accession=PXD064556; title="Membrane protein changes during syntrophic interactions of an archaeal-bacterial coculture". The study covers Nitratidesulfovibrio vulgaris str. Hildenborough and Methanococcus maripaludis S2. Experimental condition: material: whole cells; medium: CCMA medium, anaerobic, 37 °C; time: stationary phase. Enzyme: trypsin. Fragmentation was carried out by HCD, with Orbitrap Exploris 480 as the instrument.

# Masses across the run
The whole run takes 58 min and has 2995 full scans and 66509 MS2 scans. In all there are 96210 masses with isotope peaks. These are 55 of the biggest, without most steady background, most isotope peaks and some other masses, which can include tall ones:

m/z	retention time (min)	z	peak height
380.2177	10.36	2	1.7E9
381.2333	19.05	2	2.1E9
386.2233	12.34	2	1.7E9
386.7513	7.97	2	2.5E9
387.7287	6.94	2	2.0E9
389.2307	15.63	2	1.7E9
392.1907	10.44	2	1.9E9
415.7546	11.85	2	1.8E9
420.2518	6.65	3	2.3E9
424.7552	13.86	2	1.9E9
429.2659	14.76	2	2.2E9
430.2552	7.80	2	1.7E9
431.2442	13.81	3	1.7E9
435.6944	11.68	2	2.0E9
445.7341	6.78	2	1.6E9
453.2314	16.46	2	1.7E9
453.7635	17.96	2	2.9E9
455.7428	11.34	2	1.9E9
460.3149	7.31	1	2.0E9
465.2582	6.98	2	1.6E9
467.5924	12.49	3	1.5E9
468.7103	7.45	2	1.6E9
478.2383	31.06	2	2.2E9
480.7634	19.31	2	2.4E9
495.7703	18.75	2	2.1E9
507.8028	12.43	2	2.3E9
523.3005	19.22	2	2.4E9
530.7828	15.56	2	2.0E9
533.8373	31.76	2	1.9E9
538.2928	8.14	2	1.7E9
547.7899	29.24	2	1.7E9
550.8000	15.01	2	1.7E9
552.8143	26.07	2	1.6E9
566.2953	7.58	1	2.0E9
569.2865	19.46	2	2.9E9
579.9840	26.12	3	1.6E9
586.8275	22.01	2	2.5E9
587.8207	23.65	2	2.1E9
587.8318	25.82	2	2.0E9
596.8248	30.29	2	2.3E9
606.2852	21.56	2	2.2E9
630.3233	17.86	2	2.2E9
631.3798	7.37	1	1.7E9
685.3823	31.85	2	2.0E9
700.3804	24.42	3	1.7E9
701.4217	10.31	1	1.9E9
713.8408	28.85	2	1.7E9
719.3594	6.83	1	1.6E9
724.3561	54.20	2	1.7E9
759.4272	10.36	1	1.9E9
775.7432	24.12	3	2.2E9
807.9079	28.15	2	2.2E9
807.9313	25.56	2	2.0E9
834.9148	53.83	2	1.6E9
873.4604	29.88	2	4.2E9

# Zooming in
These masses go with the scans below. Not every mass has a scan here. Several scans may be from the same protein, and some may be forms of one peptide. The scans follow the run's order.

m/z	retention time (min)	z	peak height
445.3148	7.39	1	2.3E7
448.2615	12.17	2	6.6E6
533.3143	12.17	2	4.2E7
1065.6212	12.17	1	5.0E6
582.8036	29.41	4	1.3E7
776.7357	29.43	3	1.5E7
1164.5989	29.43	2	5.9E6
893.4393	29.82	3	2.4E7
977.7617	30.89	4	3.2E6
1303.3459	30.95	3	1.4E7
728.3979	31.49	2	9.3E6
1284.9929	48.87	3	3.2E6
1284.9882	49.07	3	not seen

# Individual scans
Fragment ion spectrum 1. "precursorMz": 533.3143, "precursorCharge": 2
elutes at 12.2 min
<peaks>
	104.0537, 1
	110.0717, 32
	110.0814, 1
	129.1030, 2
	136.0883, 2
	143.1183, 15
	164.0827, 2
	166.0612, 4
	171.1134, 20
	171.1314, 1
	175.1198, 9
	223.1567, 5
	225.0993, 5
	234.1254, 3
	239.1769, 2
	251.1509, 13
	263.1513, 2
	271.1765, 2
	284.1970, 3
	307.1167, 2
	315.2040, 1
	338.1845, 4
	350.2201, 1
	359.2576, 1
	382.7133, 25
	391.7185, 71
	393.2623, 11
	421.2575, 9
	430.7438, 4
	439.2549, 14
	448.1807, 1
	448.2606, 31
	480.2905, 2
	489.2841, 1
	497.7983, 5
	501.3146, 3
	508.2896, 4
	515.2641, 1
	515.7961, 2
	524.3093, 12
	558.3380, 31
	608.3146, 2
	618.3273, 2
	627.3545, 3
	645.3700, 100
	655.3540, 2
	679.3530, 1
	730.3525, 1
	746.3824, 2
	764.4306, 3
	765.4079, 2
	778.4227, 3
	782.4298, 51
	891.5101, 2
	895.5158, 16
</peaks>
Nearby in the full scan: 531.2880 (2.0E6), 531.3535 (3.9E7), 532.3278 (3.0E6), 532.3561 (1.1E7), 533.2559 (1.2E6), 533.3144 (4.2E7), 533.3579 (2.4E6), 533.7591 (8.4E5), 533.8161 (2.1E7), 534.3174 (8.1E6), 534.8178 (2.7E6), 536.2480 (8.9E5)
Proposed peptides:
1. AVLHSGGGVLR (prob. 0.99)
Ion assignments:
imm H 110.0717
a2 143.1183
b2 171.1134
y1 175.1198
LH-CO internal 223.1567
HS internal 225.0993
LH internal 251.1509
y2-NH3 271.1765
b3 284.1970
LHS internal 338.1845
VLH internal 350.2201
y8-H2O^2 382.7133
y8^2 391.7185
a4 393.2623
b4 421.2575
y9-H2O^2 439.2549
y9^2 448.2606
y10-NH3^2 489.2841
y10^2 497.7983
y5 501.3146
b5 508.2896
precursor-H2O^2 524.3093
y6 558.3380
y7-H2O 627.3545
y7 645.3700
b8 679.3530
y8-NH3 765.4079
b9 778.4227
y8 782.4298
b10 891.5101
y9 895.5158

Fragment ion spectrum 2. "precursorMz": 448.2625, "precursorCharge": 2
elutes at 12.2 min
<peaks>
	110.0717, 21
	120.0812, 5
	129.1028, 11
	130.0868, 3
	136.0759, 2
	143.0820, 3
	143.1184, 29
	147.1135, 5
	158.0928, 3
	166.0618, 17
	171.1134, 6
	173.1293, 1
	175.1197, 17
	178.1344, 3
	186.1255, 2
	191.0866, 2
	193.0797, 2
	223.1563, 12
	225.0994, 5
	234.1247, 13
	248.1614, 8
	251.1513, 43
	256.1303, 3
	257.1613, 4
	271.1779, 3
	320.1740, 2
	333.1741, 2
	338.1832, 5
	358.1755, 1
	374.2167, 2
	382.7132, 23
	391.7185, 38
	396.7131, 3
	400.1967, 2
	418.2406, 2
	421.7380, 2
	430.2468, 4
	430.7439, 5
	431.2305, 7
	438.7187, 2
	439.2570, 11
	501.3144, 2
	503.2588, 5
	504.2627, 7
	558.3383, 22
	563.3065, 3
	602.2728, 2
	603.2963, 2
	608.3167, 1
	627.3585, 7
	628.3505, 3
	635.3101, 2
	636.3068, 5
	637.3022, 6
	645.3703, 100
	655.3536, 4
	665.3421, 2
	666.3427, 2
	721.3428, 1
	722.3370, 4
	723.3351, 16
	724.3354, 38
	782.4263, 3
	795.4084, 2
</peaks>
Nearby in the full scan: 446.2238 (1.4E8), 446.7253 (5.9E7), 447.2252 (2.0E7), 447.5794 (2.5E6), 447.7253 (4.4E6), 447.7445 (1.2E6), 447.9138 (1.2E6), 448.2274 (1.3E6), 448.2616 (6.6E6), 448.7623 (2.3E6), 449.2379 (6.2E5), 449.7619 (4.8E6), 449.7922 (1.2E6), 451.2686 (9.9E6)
Compared with scan 1, the neutral mass is about 170.10 Da lighter. The two peak together, so the shorter may have broken off the longer in the ion source. The peaks in common include that scan's y1, y5, y6, y7, y8 and y8^2. Moved by the same mass: that scan's b4 to 251.1513 (b2 here), b5 to 338.1832 (b3 here), b9 to 608.3167 (b7 here).
Proposed peptides:
1. LHSGGGVLR (prob. 0.99)
Ion assignments:
imm H 110.0717
y1-NH3 158.0928
y1 175.1197
a2 223.1563
HS internal 225.0994
b2 251.1513
y2-NH3 271.1779
b3-H2O 320.1740
b3 338.1832
y8-H2O^2 382.7132
y8^2 391.7185
precursor-H2O^2 439.2570
y5 501.3144
y6 558.3383
b7 608.3167
y7-H2O 627.3585
y7 645.3703
y8 782.4263

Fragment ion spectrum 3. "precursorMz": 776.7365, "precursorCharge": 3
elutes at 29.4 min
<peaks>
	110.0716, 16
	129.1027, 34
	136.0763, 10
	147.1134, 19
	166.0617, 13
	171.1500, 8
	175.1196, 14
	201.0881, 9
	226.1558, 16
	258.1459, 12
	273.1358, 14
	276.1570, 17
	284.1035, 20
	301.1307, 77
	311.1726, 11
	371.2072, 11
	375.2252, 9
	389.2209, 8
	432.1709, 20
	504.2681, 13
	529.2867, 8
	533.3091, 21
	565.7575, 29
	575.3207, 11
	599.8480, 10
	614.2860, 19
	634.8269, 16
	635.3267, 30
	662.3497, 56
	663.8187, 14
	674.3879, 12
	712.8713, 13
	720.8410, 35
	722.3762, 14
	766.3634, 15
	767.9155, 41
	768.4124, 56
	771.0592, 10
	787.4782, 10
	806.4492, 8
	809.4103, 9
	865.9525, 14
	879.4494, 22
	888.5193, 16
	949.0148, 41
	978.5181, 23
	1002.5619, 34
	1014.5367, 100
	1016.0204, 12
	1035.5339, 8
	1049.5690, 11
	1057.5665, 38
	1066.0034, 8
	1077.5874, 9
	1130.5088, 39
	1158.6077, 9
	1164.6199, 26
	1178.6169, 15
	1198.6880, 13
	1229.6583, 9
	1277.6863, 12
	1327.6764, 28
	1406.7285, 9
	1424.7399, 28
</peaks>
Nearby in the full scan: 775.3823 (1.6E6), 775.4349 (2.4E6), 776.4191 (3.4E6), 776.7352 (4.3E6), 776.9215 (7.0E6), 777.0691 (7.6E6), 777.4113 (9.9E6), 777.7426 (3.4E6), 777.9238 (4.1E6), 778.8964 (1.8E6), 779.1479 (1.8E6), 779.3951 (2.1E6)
Proposed peptides:
1. YHMGIDRDAAPVNLIESSAIR (prob. 0.99)
Ion assignments:
imm H 110.0716
imm Y 136.0763
y1 175.1196
a2 273.1358
b2 301.1307
PVN internal 311.1726
b3 432.1709
y5 533.3091
b10^2 565.7575
y11^2 599.8480
b11^2 614.2860
y6 662.3497
b12^2 663.8187
b13^2 720.8410
y20^3 722.3762
precursor-NH3^3 771.0592
y15^2 806.4492
y8 888.5193
y18^2 949.0148
y9 1002.5619
y19^2 1014.5367
b10 1130.5088
y11 1198.6880
Probable second peptide in the scan: KPYSVVLFDEVEK, 2+, precursor 776.92. Ions: y1 147.1134, b2 226.1558, y2 276.1570, y3 375.2252, b3 389.2209, y4 504.2681, b5 575.3207, b6 674.3879, y6 766.3634, b7 787.4782, y7 879.4494, y8 978.5181, b9 1049.5690, y9 1077.5874, y10 1164.6199, b10 1178.6169, b11 1277.6863, y11 1327.6764, b12 1406.7285, y12 1424.7399

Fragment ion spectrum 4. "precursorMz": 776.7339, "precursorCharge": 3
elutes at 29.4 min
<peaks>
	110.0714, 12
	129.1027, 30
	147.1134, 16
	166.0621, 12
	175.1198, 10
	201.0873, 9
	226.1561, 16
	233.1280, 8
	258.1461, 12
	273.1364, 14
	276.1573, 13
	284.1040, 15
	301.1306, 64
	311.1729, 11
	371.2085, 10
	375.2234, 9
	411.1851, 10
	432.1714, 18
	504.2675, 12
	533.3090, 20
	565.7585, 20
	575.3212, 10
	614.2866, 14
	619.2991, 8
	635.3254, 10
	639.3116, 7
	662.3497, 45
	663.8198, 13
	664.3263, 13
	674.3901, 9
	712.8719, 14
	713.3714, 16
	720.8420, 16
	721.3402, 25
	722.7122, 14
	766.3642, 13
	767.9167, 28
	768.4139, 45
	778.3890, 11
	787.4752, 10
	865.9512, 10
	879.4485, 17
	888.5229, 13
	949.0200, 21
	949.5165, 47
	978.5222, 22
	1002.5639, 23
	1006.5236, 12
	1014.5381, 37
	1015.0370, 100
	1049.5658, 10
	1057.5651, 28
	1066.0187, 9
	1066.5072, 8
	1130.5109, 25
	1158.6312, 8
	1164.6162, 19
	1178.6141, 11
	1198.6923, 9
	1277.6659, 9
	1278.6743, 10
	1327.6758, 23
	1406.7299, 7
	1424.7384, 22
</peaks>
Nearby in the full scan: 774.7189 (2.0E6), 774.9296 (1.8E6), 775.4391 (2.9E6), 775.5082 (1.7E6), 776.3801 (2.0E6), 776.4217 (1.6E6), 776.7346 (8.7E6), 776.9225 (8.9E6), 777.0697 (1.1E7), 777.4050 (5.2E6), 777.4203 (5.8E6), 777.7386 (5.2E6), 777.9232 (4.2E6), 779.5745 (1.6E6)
Same precursor as scan 3 and at about the same time. Recurring here: scan 3's y1, y5, y6, y8, y9, y11, y18^2 and y19^2.
Proposed peptides:
1. YHMGIDRDAAPVNLIESSAIR (prob. 0.90)
Ion assignments:
imm H 110.0714
y1 175.1198
a2 273.1364
b2 301.1306
PVN internal 311.1729
b3 432.1714
y5 533.3090
b10^2 565.7585
b11^2 614.2866
y6 662.3497
b12^2 663.8198
b12^2 13C 664.3263
b13^2 720.8420
b13^2 13C 721.3402
y8 888.5229
y18^2 949.0200
y18^2 13C 949.5165
y9 1002.5639
y19^2 1014.5381
b10 1130.5109
y11 1198.6923
Probable second peptide in the scan: KPYSVVLFDEVEK, 2+, precursor 776.92. Ions: y1 147.1134, b2 226.1561, y2 276.1573, y3 375.2234, y4 504.2675, b5 575.3212, y5 619.2991, b6 674.3901, y6 766.3642, b7 787.4752, y7 879.4485, y8 978.5222, b9 1049.5658, y10 1164.6162, b10 1178.6141, b12 1406.7299, y12 1424.7384

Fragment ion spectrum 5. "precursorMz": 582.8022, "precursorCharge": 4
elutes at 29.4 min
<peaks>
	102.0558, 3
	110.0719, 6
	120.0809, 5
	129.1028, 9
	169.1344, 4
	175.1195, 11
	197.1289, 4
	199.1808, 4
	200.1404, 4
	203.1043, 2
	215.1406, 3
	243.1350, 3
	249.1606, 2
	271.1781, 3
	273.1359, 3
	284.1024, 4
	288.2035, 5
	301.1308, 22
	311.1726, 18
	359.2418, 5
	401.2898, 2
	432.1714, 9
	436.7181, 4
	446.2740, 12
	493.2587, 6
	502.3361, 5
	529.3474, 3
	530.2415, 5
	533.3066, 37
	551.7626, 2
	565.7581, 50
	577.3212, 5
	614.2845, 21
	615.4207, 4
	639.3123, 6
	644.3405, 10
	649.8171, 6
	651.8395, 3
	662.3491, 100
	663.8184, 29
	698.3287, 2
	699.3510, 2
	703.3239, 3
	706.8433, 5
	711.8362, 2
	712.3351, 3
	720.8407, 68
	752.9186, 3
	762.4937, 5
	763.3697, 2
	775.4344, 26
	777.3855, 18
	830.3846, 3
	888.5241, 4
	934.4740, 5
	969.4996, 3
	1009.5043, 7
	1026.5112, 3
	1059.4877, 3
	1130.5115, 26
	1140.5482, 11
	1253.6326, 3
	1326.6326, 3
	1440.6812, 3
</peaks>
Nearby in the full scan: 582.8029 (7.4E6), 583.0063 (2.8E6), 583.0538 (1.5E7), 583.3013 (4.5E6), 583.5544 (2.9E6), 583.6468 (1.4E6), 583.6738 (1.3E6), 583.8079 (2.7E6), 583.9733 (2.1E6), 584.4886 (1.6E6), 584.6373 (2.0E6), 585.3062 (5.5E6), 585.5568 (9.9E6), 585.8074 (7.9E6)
The same neutral mass as scan 4, in a different charge state and at about the same time. The peaks in common include scan 4's b10^2, b11^2, b12^2, b13^2, y1, y5, y6 and y8.
Proposed peptides:
1. YHMGIDRDAAPVNLIESSAIR (prob. 0.99)
Ion assignments:
imm E 102.0558
imm H 110.0719
PV-CO internal 169.1344
y1 175.1195
PV internal 197.1289
IE-CO internal 215.1406
IE internal 243.1350
y2-NH3 271.1781
a2 273.1359
y2 288.2035
b2 301.1308
PVN internal 311.1726
y3 359.2418
b3 432.1714
y4 446.2740
b9^2 530.2415
y5 533.3066
b10^2 565.7581
b11^2 614.2845
y6-H2O 644.3405
y6 662.3491
b12^2 663.8184
b13-H2O^2 711.8362
b13-H2O^2 13C 712.3351
b13^2 720.8407
y7 775.4344
b14^2 777.3855
y8 888.5241
b10 1130.5115
b12 1326.6326
b13 1440.6812

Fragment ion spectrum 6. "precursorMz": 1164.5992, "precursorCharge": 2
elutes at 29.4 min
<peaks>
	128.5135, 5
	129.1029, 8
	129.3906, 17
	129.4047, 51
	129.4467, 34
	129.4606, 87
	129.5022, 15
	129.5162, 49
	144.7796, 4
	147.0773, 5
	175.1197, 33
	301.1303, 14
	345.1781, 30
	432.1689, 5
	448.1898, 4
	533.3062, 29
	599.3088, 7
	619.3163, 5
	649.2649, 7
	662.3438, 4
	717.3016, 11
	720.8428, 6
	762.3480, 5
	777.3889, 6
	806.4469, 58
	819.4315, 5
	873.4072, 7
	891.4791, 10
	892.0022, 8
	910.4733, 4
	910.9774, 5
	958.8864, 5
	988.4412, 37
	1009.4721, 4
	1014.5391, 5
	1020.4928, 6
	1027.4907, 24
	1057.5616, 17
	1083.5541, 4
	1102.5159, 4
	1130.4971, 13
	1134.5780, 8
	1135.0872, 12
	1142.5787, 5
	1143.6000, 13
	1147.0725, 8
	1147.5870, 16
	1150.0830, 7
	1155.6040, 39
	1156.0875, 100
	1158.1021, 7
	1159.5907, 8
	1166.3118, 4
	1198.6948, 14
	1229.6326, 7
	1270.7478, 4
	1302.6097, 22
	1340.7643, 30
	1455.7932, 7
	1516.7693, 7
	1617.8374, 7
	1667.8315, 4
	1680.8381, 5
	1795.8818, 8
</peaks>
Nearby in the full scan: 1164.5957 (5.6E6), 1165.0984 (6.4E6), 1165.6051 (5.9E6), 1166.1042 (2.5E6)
Same neutral mass as scan 3, at another charge and at about the same time. Shared peaks include that scan's b10, b13^2, y1, y5, y6, y11, y15^2 and y19^2.
Proposed peptides:
1. YHMGIDRDAAPVNLIESSAIR (prob. 0.99)
Ion assignments:
y1 175.1197
b2 301.1303
b3 432.1689
y5 533.3062
y6 662.3438
b6 717.3016
b13^2 720.8428
b14^2 777.3889
y15^2 806.4469
b7 873.4072
b8 988.4412
y19^2 1014.5391
a10 1102.5159
b10 1130.4971
precursor-H2O^2 1155.6040
precursor-NH3^2 1156.0875
y11 1198.6948
y13 1340.7643
y14 1455.7932
b16 1795.8818

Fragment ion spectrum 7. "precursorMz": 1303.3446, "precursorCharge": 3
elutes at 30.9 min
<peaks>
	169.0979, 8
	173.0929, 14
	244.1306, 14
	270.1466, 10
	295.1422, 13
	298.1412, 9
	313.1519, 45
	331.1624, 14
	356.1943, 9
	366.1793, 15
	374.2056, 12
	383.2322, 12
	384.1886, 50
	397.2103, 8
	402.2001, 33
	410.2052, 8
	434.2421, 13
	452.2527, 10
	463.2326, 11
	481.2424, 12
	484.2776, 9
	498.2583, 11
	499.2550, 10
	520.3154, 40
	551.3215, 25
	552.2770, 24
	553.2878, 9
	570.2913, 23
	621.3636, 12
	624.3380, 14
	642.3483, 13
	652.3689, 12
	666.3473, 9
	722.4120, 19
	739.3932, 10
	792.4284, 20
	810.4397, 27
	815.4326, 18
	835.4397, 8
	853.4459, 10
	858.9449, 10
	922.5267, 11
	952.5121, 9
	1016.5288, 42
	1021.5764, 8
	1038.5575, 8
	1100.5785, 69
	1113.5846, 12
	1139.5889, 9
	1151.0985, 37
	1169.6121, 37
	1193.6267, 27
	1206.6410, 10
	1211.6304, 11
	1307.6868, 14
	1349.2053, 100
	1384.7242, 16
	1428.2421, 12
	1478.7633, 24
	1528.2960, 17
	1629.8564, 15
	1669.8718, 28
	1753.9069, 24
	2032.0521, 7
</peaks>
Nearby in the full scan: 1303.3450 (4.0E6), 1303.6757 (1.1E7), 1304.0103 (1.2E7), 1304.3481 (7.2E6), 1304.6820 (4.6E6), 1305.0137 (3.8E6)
Proposed peptides:
1. TAASAPAPSVVTSAPEAVTPAPAFSPSTGHEVTVTTPLYK (prob. 0.99)
Ion assignments:
AP internal 169.0979
b2 173.0929
b3 244.1306
TPA internal 270.1466
APE internal 298.1412
b4-H2O 313.1519
b4 331.1624
HEV internal 366.1793
a5 374.2056
PSVV internal 383.2322
b5-H2O 384.1886
PEAV internal 397.2103
b5 402.2001
PAPSV internal 452.2527
b6-H2O 481.2424
PSVVT internal 484.2776
PEAVT internal 498.2583
b6 499.2550
y4 520.3154
PAPSVV internal 551.3215
b7-H2O 552.2770
b7 570.2913
y5 621.3636
y6 722.4120
y15^2 815.4326
b10-H2O 835.4397
b10 853.4459
y16^2 858.9449
y8 922.5267
b11 952.5121
y19^2 1016.5288
y21^2 1100.5785
y22^2 1151.0985
b14-H2O 1193.6267
b14 1211.6304
y26^2 1349.2053
y27^2 1384.7242
y28^2 1428.2421
y29^2 1478.7633
y30^2 1528.2960
y15 1629.8564
y33^2 1669.8718
y35^2 1753.9069
y19 2032.0521

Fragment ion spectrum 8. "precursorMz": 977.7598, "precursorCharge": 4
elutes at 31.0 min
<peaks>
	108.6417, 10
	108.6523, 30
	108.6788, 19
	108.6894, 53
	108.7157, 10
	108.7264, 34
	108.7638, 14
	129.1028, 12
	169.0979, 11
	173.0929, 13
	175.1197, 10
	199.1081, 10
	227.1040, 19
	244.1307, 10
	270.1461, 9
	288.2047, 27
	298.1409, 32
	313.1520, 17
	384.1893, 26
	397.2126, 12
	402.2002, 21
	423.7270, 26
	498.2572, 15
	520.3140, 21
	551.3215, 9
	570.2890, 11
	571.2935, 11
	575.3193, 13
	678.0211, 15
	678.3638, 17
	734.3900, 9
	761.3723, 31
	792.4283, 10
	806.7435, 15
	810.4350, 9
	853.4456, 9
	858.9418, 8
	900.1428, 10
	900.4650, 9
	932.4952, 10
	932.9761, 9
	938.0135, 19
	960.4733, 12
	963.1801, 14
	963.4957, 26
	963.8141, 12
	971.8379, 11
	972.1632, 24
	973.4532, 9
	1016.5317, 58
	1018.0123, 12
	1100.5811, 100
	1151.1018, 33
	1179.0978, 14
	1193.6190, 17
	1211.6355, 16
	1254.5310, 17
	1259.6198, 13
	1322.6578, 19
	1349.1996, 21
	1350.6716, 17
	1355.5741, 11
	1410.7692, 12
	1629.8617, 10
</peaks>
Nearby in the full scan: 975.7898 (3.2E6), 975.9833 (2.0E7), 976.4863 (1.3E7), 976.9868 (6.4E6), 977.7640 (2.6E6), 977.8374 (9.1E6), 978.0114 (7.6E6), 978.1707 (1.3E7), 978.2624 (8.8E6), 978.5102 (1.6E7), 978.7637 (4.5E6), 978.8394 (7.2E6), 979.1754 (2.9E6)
Same neutral mass as scan 7, at another charge and at about the same time. The peaks in common include scan 7's b14, y4, y15, y16^2, y19^2, y21^2, y22^2 and y26^2.
Proposed peptides:
1. TAASAPAPSVVTSAPEAVTPAPAFSPSTGHEVTVTTPLYK (prob. 0.90)
Ion assignments:
y1-H2O 129.1028
b2 173.0929
b3 244.1307
TPA internal 270.1461
APE internal 298.1409
b4-H2O 313.1520
b5-H2O 384.1893
PEAV internal 397.2126
b5 402.2002
PEAVT internal 498.2572
y4 520.3140
PAPSVV internal 551.3215
b7 570.2890
PAPAFS internal 571.2935
y19^3 678.0211
b10 853.4456
y16^2 858.9418
y17^2 932.4952
y19^2 1016.5317
y21^2 1100.5811
y22^2 1151.1018
b14-H2O 1193.6190
b14 1211.6355
y26^2 1349.1996
y15 1629.8617

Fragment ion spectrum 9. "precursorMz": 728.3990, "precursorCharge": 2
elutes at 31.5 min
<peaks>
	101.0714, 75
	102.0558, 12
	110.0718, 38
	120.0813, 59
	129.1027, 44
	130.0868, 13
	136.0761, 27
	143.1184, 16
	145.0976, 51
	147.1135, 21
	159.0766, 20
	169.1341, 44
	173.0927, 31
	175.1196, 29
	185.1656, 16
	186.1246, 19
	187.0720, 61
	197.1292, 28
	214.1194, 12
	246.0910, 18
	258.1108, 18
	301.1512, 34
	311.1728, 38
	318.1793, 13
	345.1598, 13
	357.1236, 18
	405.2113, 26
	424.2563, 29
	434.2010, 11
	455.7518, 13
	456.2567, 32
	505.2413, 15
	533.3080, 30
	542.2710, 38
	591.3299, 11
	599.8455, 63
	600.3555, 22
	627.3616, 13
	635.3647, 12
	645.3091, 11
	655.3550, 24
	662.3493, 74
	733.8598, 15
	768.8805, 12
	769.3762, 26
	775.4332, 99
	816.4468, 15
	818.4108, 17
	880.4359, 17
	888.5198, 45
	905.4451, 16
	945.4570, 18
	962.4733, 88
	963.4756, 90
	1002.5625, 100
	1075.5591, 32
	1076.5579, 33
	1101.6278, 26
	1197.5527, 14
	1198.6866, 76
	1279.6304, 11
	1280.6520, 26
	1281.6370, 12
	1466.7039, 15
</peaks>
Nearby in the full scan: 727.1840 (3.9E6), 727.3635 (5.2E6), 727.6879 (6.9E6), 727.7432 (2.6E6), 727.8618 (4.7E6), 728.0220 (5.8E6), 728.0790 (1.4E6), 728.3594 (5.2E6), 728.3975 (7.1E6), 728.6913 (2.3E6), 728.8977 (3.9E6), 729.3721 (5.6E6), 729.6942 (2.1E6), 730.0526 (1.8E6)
Compared with scan 5, this peptide measures about 872.40 Da lighter. The peaks in common include that scan's y1, y5, y6, y7 and y8. Shifted by that mass: scan 5's b10 to 258.1108 (b3 here).
Proposed peptides:
1. DAAPVNLIESSAIR (prob. 0.99)
Ion assignments:
imm E 102.0558
a2 159.0766
y1 175.1196
b2 187.0720
b3 258.1108
PVN internal 311.1728
PVNL internal 424.2563
y5 533.3080
y11-NH3^2 591.3299
y11^2 599.8455
y12^2 635.3647
y6 662.3493
y7 775.4332
y8 888.5198
y9 1002.5625
y10 1101.6278
y11 1198.6866
Probable second peptide in the scan: TAQMNVAGEGFIGSYLHSNGK, 3+, precursor 727.69. Ions: y1 147.1135, b2 173.0927, b3 301.1512, y3 318.1793, y4 405.2113, y5 542.2710, b6 645.3091, y6 655.3550, y8 905.4451, y9 962.4733, y10 1075.5591

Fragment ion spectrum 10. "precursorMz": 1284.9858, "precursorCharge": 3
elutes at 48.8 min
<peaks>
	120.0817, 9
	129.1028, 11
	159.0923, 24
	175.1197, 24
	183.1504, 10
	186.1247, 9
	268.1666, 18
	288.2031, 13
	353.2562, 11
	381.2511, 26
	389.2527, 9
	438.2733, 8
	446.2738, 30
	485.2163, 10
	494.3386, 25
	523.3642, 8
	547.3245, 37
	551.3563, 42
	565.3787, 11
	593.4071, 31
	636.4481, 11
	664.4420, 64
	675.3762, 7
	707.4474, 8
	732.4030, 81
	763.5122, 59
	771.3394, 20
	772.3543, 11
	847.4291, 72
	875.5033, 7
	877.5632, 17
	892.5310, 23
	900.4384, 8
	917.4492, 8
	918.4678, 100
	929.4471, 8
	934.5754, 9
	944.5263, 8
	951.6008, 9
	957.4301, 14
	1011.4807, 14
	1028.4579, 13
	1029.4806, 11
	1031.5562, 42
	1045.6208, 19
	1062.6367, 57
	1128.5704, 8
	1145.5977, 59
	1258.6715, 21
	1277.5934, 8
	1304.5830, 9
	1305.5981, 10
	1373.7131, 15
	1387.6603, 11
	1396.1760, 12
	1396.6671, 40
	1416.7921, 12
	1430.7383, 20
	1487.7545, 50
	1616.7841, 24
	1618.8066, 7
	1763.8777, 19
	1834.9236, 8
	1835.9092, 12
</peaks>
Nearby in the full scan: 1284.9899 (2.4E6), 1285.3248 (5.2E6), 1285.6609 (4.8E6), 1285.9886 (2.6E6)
Proposed peptides:
1. VAPLGLLVNGQPSWNTGQWAFEGGDLNLADGQTGTLR (prob. 0.99)
Ion assignments:
imm F 120.0817
imm W 159.0923
y1 175.1197
y3-H2O^2 186.1247
b3 268.1666
y2 288.2031
a4 353.2562
b4 381.2511
y3 389.2527
b5 438.2733
y4 446.2738
PSWN internal 485.2163
PLGLL internal 494.3386
a6 523.3642
y5 547.3245
b6 551.3563
PLGLLV internal 593.4071
a7 636.4481
b7 664.4420
y6 675.3762
y7 732.4030
b8 763.5122
y8 847.4291
b9 877.5632
y9 918.4678
b10 934.5754
y10 1031.5562
b11-NH3 1045.6208
b11 1062.6367
y11-NH3 1128.5704
y11 1145.5977
y12 1258.6715
y13 1373.7131
y26-NH3^2 1387.6603
y26^2 1396.1760
y14 1430.7383
y15 1487.7545
y16 1616.7841
y17 1763.8777
y18 1834.9236

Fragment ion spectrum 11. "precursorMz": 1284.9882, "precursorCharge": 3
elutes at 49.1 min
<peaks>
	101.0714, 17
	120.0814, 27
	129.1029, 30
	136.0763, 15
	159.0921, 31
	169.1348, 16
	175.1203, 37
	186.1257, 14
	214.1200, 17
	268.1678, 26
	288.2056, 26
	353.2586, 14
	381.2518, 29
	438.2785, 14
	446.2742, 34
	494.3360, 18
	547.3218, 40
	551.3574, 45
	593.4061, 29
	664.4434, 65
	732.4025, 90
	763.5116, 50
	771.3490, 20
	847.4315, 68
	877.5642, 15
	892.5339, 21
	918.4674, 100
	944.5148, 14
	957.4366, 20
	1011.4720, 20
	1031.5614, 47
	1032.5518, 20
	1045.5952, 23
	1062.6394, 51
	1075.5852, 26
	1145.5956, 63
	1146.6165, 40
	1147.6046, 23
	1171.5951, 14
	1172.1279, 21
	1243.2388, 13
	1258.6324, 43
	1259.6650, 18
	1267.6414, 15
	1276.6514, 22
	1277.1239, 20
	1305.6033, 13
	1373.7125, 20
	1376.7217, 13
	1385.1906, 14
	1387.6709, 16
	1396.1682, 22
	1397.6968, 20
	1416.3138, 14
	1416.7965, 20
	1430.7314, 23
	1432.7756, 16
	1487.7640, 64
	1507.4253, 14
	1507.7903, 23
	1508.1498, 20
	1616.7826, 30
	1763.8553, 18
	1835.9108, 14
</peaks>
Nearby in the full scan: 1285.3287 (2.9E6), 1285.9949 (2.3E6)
The same precursor as scan 10 and at about the same time. The peaks in common include scan 10's y10, y11, y13, y14, y15, y16, y17 and y26^2.
Proposed peptides:
1. VAPLGLLVNGQPSWNTGQWAFEGGDLNLADGQTGTLR (prob. 0.99)
Ion assignments:
imm Q 101.0714
imm F 120.0814
imm W 159.0921
y1 175.1203
y3-H2O^2 186.1257
VN internal 214.1200
b3 268.1678
y2 288.2056
a4 353.2586
b4 381.2518
b5 438.2785
y4 446.2742
PLGLL internal 494.3360
y5 547.3218
b6 551.3574
PLGLLV internal 593.4061
b7 664.4434
y7 732.4025
b8 763.5116
y8 847.4315
b9 877.5642
y9 918.4674
y10 1031.5614
b11 1062.6394
y11 1145.5956
y13 1373.7125
y26^2 1396.1682
y14 1430.7314
y15 1487.7640
y16 1616.7826
y17 1763.8553

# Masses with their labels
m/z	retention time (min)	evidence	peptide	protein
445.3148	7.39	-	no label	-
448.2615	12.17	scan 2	LHSGGGVLR	yidC
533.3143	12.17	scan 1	AVLHSGGGVLR	yidC
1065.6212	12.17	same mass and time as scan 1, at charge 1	AVLHSGGGVLR	yidC
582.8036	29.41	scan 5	YHMGIDRDAAPVNLIESSAIR	yidC
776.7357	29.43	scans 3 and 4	YHMGIDRDAAPVNLIESSAIR	yidC
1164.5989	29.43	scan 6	YHMGIDRDAAPVNLIESSAIR	yidC
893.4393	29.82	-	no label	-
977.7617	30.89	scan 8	TAASAPAPSVVTSAPEAVTPAPAFSPSTGHEVTVTTPLYK	yidC
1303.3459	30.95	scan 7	TAASAPAPSVVTSAPEAVTPAPAFSPSTGHEVTVTTPLYK	yidC
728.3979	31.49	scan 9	DAAPVNLIESSAIR	yidC
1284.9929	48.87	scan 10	VAPLGLLVNGQPSWNTGQWAFEGGDLNLADGQTGTLR	yidC
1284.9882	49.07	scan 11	VAPLGLLVNGQPSWNTGQWAFEGGDLNLADGQTGTLR	yidC

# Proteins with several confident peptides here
- Scans 1, 2, 3, 4, 5, 6, 7, 8, 9, 10 and 11: 6 peptides of Membrane protein insertase YidC (yidC, Q72D53, Nitratidesulfovibrio vulgaris). These scans cover residues 41-91 and 98-155 of its 534 residues.